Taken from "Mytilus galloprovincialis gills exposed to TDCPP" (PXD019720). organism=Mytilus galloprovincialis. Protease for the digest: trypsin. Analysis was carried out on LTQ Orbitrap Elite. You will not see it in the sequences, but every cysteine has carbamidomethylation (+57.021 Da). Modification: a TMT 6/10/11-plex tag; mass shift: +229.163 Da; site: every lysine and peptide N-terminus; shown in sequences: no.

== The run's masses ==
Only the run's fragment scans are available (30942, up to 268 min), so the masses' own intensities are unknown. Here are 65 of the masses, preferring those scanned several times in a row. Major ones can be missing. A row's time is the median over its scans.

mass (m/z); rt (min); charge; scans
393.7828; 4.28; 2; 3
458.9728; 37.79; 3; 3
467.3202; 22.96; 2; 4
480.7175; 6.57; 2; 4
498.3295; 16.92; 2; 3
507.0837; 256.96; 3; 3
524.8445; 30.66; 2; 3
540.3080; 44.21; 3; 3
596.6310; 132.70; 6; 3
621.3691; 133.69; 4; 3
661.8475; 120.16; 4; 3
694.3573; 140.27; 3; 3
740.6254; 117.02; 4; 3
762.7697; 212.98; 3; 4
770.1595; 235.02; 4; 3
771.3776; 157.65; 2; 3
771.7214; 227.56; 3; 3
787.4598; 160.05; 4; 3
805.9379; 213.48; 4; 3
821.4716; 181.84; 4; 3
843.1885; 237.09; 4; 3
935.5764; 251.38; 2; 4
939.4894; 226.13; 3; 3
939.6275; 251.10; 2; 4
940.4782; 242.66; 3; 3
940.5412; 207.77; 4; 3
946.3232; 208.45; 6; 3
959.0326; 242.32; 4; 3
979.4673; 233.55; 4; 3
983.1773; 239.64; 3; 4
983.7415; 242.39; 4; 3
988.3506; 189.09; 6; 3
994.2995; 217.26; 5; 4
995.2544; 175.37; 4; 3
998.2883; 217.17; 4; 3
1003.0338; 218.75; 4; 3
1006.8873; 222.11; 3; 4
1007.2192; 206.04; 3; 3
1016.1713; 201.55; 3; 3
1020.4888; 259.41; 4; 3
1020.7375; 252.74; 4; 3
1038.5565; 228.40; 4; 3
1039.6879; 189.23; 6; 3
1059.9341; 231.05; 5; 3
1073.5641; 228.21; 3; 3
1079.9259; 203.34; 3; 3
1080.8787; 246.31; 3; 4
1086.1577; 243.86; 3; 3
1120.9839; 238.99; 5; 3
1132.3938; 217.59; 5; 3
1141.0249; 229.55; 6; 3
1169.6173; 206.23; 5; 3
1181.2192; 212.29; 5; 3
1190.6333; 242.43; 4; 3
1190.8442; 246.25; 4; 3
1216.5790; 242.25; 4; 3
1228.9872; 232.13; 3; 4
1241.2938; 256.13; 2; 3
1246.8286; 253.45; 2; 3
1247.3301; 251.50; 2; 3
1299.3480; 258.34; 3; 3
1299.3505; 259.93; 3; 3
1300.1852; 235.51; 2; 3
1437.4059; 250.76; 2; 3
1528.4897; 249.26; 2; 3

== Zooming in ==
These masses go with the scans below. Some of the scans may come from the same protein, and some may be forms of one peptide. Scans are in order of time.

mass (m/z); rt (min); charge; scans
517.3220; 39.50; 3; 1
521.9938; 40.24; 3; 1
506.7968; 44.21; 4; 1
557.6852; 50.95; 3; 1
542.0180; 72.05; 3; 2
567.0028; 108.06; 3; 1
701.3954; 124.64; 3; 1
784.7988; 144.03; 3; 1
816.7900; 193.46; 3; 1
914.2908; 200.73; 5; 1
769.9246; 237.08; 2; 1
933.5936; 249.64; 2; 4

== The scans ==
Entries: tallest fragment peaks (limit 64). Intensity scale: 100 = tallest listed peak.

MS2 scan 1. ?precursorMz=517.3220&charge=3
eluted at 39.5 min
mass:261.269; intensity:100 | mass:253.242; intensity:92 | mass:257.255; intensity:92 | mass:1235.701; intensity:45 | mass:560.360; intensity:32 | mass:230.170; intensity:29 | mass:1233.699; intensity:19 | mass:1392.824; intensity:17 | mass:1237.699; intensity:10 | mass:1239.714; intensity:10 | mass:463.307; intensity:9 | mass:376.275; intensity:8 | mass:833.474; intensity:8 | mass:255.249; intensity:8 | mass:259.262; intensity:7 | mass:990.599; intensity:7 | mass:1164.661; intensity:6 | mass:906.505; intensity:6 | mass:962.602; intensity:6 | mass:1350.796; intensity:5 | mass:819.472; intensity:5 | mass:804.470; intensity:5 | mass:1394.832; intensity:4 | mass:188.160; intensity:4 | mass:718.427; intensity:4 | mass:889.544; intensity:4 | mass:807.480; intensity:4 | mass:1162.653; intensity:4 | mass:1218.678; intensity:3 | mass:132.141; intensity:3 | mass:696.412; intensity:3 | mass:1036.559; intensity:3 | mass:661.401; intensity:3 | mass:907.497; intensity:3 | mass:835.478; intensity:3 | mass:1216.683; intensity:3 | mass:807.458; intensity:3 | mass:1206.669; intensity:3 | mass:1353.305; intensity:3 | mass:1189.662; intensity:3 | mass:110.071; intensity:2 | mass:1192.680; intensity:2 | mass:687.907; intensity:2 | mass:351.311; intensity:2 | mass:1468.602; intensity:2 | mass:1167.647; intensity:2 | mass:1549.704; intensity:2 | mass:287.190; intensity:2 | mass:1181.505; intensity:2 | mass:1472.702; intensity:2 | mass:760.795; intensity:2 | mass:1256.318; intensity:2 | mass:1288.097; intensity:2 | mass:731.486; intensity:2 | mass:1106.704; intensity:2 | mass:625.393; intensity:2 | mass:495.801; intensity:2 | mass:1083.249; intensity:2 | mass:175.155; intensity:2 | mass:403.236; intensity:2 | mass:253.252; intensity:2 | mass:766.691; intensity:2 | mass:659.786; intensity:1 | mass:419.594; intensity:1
Fragment ions: y1+ +K (376.275) | y2+ +S (463.307) | y3+ +P (560.360) | y4+ +T (661.401) | y5+ +G (718.427) | y6+ +T (819.472) | y7+ +S (906.505) | b1+ +G (287.190) | b3+ +KS (731.486) | b5+ +TG (889.544) | b6+ +T (990.599) | b6++ (495.801) | a6+ (962.602) | tag ion (230.170)
Possible peptides:
1. GKSTGTPSK: good, 90%
Source protein: Endonuclease/exonuclease/phosphatase domain-containing protein (MGAL_10B017030, A0A8B6C964)

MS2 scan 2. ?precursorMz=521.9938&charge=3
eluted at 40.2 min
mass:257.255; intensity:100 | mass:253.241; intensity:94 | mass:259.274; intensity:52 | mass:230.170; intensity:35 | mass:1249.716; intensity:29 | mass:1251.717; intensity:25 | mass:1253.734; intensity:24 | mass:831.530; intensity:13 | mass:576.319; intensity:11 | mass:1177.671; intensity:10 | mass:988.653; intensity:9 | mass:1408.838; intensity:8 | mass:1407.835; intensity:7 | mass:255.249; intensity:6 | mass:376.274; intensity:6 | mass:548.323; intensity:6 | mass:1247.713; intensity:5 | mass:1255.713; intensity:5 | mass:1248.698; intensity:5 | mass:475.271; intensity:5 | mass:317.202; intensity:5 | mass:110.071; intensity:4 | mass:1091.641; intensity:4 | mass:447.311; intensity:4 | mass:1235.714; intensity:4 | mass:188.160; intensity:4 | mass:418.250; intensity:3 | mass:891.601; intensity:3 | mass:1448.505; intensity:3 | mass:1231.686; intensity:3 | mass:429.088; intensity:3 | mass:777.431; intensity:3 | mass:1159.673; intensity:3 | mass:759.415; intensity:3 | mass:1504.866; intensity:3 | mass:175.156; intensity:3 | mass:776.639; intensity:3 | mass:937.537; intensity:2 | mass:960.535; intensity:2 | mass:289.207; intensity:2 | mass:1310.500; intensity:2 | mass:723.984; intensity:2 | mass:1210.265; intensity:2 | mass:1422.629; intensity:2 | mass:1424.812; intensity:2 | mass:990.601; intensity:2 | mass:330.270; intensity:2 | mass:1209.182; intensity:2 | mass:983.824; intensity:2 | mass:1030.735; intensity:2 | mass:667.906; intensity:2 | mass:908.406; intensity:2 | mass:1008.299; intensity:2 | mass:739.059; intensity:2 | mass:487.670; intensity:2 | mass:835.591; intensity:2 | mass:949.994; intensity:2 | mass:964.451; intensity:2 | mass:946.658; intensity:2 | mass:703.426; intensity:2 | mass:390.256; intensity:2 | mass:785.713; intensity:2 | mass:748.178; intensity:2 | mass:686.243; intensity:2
Fragment ions: y1+ +K (376.274) | y2+ +A (447.311) | y4+ +SK (891.601) | y5+ +P (988.653) | b1+ +S (317.202) | b2+ +T (418.250) | b3+ +G (475.271) | b4+ +T (576.319) | a1+ (289.207) | a2+ (390.256) | a4+ (548.323) | tag ion (230.170)
Possible peptides:
1. STGTPSKAK: good, 90%
Source protein: Endonuclease/exonuclease/phosphatase domain-containing protein (MGAL_10B017030, A0A8B6C964)

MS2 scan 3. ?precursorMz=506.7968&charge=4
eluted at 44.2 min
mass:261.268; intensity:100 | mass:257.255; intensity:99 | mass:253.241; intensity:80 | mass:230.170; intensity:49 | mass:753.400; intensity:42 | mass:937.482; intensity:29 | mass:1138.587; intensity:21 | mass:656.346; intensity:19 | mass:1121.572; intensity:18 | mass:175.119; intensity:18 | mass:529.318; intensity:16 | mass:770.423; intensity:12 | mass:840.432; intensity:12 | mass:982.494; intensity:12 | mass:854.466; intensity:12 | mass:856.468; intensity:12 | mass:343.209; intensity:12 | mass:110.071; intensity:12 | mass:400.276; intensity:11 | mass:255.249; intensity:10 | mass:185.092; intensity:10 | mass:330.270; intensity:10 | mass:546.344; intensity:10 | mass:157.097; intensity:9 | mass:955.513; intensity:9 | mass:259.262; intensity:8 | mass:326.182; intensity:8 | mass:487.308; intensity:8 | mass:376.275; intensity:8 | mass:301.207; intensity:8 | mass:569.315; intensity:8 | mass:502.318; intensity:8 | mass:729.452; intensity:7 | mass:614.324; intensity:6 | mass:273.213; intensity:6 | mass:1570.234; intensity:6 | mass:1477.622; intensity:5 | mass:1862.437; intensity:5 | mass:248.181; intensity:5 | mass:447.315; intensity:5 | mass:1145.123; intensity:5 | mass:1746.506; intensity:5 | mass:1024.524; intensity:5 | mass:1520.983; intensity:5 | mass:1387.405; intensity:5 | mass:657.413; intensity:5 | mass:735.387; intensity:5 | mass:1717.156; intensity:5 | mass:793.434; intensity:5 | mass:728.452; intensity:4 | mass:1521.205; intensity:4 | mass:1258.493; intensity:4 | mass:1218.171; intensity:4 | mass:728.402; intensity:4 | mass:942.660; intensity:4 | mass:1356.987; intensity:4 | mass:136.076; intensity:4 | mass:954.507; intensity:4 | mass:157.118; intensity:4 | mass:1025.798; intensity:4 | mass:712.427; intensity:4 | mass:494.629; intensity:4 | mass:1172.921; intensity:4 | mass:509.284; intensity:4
Fragment ions: y1+ +R (175.119) | y3+ +PA (343.209) | y7+ (770.423) | y9+ +PS (954.507) | y11+ +PS (1138.587) | b1+ +A (301.207) | b2+ +V (400.276) | b3+ +E (529.318) | y3-NH3+ (326.182) | y5-NH3+ (569.315) | y6-NH3+ (656.346) | y7-NH3+ (753.400) | y8-NH3+ (840.432) | y9-NH3+ (937.482) | y10-NH3+ (1024.524) | y11-NH3+ (1121.572) | a1+ (273.213) | tag ion (230.170)
Possible peptides:
1. AVEKPSPSPSSRPAR: firm, 99%
Source protein: Endonuclease/exonuclease/phosphatase domain-containing protein (MGAL_10B017030, A0A8B6C964)

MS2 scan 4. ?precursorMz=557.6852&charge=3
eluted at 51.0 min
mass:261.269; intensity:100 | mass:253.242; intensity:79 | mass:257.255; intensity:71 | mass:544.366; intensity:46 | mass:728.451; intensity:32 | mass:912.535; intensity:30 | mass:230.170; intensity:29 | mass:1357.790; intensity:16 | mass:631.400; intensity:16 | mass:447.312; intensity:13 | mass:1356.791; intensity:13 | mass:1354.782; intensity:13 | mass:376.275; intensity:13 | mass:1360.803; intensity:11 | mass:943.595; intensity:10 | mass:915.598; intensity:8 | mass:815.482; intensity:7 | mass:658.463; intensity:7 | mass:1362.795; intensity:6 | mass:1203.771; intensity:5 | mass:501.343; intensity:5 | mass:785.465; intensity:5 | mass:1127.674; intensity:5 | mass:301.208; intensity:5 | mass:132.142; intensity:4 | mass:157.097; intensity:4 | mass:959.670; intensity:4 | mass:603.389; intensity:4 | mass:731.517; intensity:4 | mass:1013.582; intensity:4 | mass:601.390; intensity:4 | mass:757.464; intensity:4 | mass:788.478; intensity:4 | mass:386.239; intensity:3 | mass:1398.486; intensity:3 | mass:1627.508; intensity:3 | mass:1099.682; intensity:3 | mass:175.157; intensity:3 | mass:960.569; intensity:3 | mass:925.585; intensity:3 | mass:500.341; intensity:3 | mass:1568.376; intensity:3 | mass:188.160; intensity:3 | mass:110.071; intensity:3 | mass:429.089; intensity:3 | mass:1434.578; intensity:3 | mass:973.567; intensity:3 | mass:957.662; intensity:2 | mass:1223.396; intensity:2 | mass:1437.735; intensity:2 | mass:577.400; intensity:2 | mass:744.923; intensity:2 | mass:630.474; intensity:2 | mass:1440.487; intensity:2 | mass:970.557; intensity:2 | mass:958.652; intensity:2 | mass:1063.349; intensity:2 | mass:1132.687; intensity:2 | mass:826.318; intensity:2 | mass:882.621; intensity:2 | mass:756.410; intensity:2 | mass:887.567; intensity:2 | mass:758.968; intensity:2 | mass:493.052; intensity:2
Fragment ions: y1+ +K (376.275) | y2+ +A (447.312) | y3+ +P (544.366) | y4+ +S (631.400) | y5+ +P (728.451) | y6+ +S (815.482) | y7+ +P (912.535) | y8+ +T (1013.582) | b1+ +A (301.208) | b2+ +K (658.463) | b5+ +TPS (943.595) | b7+ +PS (1127.674) | b5-H2O+ (925.585) | a2+ (630.474) | a3+ (731.517) | a5+ (915.598) | a7+ (1099.682) | tag ion (230.170)
Possible peptides:
1. AKTPSPSPAK: firm, 99%
Source protein: Endonuclease/exonuclease/phosphatase domain-containing protein (MGAL_10B017030, A0A8B6C964)

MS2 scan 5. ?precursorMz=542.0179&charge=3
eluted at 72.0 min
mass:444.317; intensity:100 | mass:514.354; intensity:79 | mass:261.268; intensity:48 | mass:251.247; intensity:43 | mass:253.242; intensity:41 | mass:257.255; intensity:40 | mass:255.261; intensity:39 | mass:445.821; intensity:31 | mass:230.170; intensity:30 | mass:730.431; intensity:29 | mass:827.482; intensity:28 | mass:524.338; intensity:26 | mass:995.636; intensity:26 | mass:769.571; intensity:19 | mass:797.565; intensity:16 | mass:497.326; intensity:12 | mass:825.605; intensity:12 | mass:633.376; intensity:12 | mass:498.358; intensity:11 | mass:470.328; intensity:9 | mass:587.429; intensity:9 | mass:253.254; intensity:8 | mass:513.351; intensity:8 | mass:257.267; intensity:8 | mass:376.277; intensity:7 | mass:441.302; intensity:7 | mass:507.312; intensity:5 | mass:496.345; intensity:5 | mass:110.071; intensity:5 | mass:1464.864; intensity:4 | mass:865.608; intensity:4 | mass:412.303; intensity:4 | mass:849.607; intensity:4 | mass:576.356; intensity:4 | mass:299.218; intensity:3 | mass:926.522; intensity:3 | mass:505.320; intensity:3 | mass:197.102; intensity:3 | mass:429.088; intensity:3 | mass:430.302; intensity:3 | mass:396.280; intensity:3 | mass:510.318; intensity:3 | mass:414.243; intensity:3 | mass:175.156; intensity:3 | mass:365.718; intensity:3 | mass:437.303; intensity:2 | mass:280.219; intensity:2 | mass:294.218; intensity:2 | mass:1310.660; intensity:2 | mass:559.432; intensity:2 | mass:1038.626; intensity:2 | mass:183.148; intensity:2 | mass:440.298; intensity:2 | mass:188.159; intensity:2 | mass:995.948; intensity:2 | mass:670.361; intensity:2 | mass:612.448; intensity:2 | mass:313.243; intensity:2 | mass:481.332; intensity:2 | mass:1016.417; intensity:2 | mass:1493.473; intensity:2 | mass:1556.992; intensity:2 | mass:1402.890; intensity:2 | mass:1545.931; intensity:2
Fragment ions: y1+ +K (376.277) | y2+ +E (505.320) | y3+ +A (576.356) | y4+ +G (633.376) | y5+ +P (730.431) | y5++ (365.718) | y6+ +P (827.482) | y6++ (414.243) | b1+ +K (587.429) | b1++ (294.218) | b3+ +PL (797.565) | b5++ +PP (496.345) | a1+ (559.432) | a3+ (769.571) | tag ion (230.170)
Possible peptides:
1. KPLPPGAEK: firm, 99%
Source protein: Oxysterol-binding protein 1 (MGAL_10B045262, A0A8B6HD93)

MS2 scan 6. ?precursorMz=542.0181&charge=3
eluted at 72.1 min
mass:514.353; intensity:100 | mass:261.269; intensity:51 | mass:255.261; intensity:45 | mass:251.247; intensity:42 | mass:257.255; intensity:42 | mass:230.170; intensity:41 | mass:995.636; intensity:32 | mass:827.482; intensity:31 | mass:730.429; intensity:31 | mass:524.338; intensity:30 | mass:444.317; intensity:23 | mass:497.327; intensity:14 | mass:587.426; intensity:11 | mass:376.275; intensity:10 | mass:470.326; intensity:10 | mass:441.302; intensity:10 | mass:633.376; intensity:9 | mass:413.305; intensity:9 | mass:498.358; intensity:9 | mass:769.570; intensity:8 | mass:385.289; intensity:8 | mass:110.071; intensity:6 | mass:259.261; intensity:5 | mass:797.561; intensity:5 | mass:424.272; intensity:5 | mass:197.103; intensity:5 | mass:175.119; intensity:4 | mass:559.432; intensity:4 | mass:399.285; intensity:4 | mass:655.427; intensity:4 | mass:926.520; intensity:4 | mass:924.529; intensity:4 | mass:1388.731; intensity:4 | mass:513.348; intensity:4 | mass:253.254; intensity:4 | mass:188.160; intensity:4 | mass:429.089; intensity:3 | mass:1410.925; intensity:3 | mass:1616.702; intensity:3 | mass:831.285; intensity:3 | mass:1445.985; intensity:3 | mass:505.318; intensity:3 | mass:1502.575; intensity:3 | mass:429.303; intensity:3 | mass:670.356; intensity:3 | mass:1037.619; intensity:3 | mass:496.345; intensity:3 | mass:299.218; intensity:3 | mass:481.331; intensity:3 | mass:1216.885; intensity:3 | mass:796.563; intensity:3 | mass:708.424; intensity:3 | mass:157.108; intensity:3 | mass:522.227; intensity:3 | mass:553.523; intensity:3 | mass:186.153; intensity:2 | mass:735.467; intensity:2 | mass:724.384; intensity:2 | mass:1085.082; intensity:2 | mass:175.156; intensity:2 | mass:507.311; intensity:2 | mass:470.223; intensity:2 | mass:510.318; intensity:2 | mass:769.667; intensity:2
The same precursor as scan 5 and at about the same time. The peaks in common include scan 5's b1+, b3+, y1+, y2+, y4+, y5+ and y6+.
Fragment ions: y1+ +K (376.275) | y2+ +E (505.318) | y4+ +GA (633.376) | y5+ +P (730.429) | y6+ +P (827.482) | y8+ +PL (1037.619) | b1+ +K (587.426) | b3+ +PL (797.561) | b3++ (399.285) | a1+ (559.432) | a3+ (769.570) | tag ion (230.170)
Possible peptides:
1. KPLPPGAEK: firm, 99%
Source protein: Oxysterol-binding protein 1 (MGAL_10B045262, A0A8B6HD93)

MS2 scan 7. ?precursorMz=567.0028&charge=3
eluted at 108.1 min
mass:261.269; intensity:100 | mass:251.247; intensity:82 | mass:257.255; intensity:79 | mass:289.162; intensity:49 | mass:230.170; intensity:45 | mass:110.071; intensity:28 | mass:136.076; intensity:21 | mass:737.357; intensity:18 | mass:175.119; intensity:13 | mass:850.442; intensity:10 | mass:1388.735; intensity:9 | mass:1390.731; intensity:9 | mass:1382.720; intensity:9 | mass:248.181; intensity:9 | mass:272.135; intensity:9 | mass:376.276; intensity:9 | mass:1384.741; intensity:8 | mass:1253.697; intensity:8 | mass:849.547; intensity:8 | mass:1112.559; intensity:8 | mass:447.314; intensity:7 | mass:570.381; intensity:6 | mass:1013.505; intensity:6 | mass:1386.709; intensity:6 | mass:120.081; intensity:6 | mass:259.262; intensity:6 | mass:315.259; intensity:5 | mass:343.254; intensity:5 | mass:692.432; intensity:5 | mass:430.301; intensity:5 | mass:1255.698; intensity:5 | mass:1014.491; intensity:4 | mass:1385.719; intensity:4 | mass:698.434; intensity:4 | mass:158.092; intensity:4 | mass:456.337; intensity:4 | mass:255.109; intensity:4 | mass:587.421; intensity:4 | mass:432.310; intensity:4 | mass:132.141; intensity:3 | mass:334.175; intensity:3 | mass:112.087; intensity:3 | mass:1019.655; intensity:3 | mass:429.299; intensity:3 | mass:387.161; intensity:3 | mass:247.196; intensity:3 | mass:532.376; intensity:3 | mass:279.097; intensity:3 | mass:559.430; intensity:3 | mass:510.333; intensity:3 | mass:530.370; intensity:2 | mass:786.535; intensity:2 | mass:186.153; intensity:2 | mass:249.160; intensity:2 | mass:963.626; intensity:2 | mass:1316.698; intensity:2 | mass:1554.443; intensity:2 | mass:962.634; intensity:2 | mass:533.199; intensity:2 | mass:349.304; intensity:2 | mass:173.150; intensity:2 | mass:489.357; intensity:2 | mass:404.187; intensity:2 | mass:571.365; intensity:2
Fragment ions: y1+ +R (175.119) | y2+ +N (289.162) | y3+ +D (404.187) | y6+ +GLY (737.357) | y7+ +L (850.442) | y8+ +Y (1013.505) | y9+ +V (1112.559) | b1+ +K (587.421) | b3+ +VY (849.547) | b4+ +L (962.634) | b5+ +G (1019.655) | b5++ (510.333) | y1-NH3+ (158.092) | y2-NH3+ (272.135) | y3-NH3+ (387.161) | a1+ (559.430) | internal YLG (334.175) | R-NH3 immonium (112.087) | Y immonium (136.076) | tag ion (230.170)
Possible peptides:
1. KVYLGLYDNR: firm, 99%
Source protein: Arf-GAP domain and FG repeats-containing protein 1 (MGAL_10B048868, A0A8B6BJ41)

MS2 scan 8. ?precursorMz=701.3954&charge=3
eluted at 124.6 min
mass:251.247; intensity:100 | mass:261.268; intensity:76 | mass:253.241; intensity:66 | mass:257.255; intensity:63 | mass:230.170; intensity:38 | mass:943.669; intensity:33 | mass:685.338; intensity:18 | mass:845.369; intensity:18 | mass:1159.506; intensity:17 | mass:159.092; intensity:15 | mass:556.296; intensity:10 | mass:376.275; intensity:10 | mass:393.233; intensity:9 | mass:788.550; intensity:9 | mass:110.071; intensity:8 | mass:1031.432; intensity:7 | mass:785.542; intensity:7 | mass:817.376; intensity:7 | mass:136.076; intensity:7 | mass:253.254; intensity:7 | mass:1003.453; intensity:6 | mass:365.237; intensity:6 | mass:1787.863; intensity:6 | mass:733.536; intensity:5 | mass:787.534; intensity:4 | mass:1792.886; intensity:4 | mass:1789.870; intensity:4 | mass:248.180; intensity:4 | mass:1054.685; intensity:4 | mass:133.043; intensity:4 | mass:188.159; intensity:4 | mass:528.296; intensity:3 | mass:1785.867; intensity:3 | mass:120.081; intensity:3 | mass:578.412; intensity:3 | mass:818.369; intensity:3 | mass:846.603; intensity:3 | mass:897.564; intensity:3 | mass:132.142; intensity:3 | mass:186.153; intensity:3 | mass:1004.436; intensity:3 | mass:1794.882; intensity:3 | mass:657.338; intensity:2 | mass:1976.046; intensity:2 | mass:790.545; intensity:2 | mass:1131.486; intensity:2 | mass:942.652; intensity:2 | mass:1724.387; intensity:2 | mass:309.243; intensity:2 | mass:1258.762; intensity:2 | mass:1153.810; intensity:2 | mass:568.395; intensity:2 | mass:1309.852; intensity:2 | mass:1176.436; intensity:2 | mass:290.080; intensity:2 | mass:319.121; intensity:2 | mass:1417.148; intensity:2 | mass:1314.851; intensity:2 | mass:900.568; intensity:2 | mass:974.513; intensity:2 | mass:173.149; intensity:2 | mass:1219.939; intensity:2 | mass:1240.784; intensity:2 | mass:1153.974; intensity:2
Fragment ions: y1+ +K (376.275) | y2+ +K (733.536) | y4+ +PL (943.669) | b1+ +Y (393.233) | b2+ +Y (556.296) | b3+ +E (685.338) | b4+ +C (845.369) | b6+ +WQ (1159.506) | y6-NH3+ (1240.784) | a1+ (365.237) | a2+ (528.296) | a3+ (657.338) | a4+ (817.376) | C(cam) immonium (133.043) | Y immonium (136.076) | W immonium (159.092) | tag ion (230.170)
Possible peptides:
1. YYECWQPLKK: firm, 99%
Source protein: Homogentisate 1,2-dioxygenase (MGAL_10B068675, A0A8B6FBU3)

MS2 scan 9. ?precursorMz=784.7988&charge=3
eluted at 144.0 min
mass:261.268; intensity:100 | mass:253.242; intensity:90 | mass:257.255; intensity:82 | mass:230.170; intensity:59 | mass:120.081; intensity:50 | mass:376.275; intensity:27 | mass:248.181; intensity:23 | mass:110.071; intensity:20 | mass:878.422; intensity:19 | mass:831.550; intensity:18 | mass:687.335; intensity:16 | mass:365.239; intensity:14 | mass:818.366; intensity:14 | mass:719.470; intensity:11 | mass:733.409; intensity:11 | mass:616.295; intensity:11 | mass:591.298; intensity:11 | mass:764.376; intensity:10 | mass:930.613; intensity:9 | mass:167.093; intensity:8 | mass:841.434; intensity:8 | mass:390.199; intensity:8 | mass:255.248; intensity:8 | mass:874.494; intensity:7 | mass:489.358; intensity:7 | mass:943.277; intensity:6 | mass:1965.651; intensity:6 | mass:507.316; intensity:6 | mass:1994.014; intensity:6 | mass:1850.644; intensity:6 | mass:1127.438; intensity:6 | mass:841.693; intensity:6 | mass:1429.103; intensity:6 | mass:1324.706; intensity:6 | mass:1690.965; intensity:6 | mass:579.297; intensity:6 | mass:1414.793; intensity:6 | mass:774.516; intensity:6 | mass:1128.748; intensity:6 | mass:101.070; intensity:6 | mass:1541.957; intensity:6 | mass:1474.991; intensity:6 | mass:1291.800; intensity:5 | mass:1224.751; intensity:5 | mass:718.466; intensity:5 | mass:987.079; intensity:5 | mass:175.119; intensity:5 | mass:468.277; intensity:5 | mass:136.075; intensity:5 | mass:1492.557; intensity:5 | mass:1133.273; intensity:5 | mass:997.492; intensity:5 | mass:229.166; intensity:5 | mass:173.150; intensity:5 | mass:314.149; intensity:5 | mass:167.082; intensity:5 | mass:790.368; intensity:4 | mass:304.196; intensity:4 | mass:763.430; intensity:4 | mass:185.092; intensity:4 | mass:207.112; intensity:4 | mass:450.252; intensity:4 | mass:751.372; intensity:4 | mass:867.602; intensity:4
Fragment ions: y1+ +K (376.275) | y2+ +L (489.358) | y4+ +TQ (718.466) | y5+ +L (831.550) | y6+ +V (930.613) | y8+ +VV (1128.748) | b3-CH4SO+ (591.298) | a1+ (365.239) | Q immonium (101.070) | Y immonium (136.075) | tag ion (230.170)
Possible peptides:
1. YM[+15.9949]DKPDVVVLTQLK: good, 90%
Source protein: Endonuclease/exonuclease/phosphatase domain-containing protein (MGAL_10B017030, A0A8B6C964)

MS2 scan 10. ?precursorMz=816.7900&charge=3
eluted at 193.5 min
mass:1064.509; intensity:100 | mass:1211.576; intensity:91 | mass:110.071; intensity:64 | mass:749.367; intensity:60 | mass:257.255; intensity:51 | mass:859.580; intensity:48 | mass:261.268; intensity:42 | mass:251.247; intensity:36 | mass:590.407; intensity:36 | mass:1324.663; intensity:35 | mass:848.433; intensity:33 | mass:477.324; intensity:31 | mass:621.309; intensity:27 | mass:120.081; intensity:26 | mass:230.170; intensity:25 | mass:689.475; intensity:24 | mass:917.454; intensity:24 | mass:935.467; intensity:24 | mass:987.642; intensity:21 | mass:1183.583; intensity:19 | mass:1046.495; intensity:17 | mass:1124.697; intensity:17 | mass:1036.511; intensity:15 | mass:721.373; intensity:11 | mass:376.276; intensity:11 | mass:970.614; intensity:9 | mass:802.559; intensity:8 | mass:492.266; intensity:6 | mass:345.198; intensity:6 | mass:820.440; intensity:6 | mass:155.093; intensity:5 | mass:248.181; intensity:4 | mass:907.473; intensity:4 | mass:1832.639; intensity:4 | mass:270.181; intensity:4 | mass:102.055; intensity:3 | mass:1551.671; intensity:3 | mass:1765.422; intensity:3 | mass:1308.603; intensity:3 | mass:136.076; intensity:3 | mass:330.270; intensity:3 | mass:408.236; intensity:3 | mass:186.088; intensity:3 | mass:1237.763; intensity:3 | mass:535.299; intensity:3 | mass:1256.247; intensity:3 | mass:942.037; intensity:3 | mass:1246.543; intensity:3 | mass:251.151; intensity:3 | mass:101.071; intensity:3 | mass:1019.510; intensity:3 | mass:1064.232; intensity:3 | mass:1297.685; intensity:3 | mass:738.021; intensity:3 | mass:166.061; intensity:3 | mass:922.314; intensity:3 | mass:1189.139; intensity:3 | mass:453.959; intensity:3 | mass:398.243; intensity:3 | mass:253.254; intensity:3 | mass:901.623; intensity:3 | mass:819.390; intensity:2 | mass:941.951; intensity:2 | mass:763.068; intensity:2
Fragment ions: y1+ +K (376.276) | y2+ +T (477.324) | y3+ +I (590.407) | y4+ +V (689.475) | y5+ +L (802.559) | y6+ +G (859.580) | y7+ +Q (987.642) | y8+ +H (1124.697) | b1+ +D (345.198) | b2+ +F (492.266) | b3+ +E (621.309) | b4+ +Q (749.367) | b5+ +V (848.433) | b6+ +S (935.467) | b7+ +E (1064.509) | b8+ +F (1211.576) | b9+ +I (1324.663) | y7-NH3+ (970.614) | b6-H2O+ (917.454) | b7-H2O+ (1046.495) | a4+ (721.373) | a5+ (820.440) | a6+ (907.473) | a7+ (1036.511) | a8+ (1183.583) | internal QG (186.088) | internal IH (251.151) | internal GLV (270.181) | internal QGLV (398.243) | Q immonium (101.071) | E immonium (102.055) | H immonium (110.071) | F immonium (120.081) | tag ion (230.170)
Possible peptides:
1. DFEQVSEFIHQGLVITK: firm, 99%
Source protein: Glycine hydroxymethyltransferase (MGAL_10B065489, A0A8B6D9L9)

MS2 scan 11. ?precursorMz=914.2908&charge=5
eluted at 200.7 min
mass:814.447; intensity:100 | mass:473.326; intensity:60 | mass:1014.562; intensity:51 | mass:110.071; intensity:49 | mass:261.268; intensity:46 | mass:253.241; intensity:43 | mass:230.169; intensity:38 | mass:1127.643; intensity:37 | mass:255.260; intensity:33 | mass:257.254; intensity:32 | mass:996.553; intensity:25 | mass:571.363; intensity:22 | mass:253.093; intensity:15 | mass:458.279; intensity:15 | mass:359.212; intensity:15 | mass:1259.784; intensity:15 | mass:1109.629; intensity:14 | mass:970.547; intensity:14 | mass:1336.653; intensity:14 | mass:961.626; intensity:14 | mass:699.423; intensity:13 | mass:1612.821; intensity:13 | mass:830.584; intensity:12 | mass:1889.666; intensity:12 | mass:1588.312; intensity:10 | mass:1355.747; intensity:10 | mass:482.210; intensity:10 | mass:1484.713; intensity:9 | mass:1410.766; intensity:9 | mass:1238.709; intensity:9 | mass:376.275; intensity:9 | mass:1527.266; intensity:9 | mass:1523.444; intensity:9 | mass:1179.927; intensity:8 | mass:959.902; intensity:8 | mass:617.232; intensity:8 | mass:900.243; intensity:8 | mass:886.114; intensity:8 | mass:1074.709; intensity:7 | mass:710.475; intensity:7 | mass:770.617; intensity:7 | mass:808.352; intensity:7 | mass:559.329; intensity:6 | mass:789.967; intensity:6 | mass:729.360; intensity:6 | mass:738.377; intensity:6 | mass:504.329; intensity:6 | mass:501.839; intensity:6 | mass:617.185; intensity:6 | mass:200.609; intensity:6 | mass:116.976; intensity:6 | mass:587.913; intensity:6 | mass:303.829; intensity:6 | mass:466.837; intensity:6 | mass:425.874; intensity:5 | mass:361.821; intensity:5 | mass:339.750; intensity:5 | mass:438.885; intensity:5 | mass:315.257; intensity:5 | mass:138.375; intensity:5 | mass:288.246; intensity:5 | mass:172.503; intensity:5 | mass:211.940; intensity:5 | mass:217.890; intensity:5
Fragment ions: y1+ +K (376.275) | y2+ +P (473.326) | y3+ +K (830.584) | y4+ +M (961.626) | y5+ +L (1074.709) | y7+ +GQ (1259.784) | b1+ +E (359.212) | b2+ +V (458.279) | b3+ +I (571.363) | b4+ +Q (699.423) | b5+ +D (814.447) | b7+ +VT (1014.562) | b8+ +L (1127.643) | b7-H2O+ (996.553) | b8-H2O+ (1109.629) | internal HD (253.093) | H immonium (110.071) | tag ion (230.169)
Possible peptides:
1. EVIQDVTLHDLDIANARPQGGQDIMSMMGQLMKPK: good, 90%
Source protein: RuvB-like helicase (MGAL_10B093938, A0A8B6CPS6)

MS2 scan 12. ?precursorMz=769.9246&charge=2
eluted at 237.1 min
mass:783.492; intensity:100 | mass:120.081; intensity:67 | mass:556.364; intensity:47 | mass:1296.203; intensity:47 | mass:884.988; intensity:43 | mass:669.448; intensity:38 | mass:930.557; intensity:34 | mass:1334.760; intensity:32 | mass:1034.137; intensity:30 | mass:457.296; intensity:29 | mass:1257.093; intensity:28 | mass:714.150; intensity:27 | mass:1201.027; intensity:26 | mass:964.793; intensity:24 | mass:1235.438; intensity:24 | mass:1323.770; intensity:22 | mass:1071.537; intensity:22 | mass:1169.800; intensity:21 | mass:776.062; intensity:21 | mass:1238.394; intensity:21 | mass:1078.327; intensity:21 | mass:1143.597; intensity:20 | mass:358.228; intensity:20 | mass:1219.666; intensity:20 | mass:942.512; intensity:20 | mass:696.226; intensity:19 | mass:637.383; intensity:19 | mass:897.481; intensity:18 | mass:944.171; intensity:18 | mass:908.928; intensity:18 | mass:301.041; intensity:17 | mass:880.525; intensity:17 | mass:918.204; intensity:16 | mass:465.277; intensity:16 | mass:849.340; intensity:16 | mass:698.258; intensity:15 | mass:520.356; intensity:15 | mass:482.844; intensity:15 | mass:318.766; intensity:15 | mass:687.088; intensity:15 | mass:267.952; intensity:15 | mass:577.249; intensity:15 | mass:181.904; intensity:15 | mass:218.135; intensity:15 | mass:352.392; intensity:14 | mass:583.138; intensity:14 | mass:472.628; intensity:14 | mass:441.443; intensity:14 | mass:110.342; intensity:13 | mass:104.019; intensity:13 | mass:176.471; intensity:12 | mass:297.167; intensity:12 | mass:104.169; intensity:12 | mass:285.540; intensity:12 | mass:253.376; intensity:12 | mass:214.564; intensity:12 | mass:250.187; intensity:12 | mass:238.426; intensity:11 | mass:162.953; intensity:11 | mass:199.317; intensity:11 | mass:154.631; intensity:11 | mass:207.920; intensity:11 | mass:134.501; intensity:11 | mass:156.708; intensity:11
Fragment ions: b1+ +Q (358.228) | b2+ +V (457.296) | b3+ +V (556.364) | b4+ +L (669.448) | b5+ +N (783.492) | b6+ +F (930.557) | b10+ (1334.760) | F immonium (120.081)
Possible peptides:
1. QVVLNFLSGFEG: firm, 99%
Source protein: ATP synthase subunit alpha (MGAL_10B056553, A0A8B6CRC1)

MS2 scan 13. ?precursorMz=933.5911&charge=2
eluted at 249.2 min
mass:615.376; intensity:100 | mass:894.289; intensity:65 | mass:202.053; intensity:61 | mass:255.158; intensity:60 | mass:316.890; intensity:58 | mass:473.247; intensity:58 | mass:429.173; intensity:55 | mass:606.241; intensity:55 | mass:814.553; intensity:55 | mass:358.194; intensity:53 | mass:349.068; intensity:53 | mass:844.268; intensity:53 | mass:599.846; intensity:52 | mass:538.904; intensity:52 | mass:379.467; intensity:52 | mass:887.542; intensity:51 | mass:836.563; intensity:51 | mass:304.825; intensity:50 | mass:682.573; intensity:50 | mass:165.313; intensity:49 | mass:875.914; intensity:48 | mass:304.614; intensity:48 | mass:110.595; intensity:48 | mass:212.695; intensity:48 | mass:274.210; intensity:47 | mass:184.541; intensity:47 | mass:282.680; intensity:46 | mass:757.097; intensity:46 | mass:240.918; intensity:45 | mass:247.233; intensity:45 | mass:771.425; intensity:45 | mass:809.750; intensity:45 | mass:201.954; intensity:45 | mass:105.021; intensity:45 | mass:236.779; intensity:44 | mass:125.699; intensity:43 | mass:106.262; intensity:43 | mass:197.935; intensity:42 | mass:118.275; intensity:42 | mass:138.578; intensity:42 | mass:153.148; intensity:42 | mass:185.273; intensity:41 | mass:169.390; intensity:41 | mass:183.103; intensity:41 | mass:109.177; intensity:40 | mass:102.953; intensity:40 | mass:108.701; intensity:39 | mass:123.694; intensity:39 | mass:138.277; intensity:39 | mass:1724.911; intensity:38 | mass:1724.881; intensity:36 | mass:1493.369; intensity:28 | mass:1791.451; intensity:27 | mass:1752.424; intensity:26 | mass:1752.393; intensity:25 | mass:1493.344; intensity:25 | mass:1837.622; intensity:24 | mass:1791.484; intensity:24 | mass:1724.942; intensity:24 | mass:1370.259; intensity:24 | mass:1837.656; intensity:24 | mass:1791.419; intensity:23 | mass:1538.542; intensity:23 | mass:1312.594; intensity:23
Fragment ions: none
Possible peptides: unidentified

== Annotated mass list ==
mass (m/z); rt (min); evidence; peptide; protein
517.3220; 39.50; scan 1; GKSTGTPSK; Endonuclease/exonuclease/phosphatase domain-containing protein (A0A8B6C964)
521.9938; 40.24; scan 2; STGTPSKAK; Endonuclease/exonuclease/phosphatase domain-containing protein (A0A8B6C964)
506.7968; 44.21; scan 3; AVEKPSPSPSSRPAR; Endonuclease/exonuclease/phosphatase domain-containing protein (A0A8B6C964)
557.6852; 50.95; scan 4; AKTPSPSPAK; Endonuclease/exonuclease/phosphatase domain-containing protein (A0A8B6C964)
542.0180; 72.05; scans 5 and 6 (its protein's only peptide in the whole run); KPLPPGAEK; Oxysterol-binding protein 1 (A0A8B6HD93) (rests on one peptide)
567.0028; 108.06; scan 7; KVYLGLYDNR; Arf-GAP domain and FG repeats-containing protein 1 (A0A8B6BJ41)
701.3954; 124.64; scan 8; YYECWQPLKK; Homogentisate 1,2-dioxygenase (A0A8B6FBU3)
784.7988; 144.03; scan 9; YM[+15.9949]DKPDVVVLTQLK; Endonuclease/exonuclease/phosphatase domain-containing protein (A0A8B6C964)
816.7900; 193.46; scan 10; DFEQVSEFIHQGLVITK; Glycine hydroxymethyltransferase (A0A8B6D9L9)
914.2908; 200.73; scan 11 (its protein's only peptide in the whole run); EVIQDVTLHDLDIANARPQGGQDIMSMMGQLMKPK; RuvB-like helicase (A0A8B6CPS6) (rests on one peptide)
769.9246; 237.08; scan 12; QVVLNFLSGFEG; ATP synthase subunit alpha (A0A8B6CRC1)
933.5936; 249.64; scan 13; no label; -

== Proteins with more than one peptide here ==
- Scans 1, 2, 3, 4 and 9: 5 peptides of Endonuclease/exonuclease/phosphatase domain-containing protein (MGAL_10B017030, A0A8B6C964). These scans cover residues 121-131, 194-203, 271-285 and 797-810 of its 994 residues.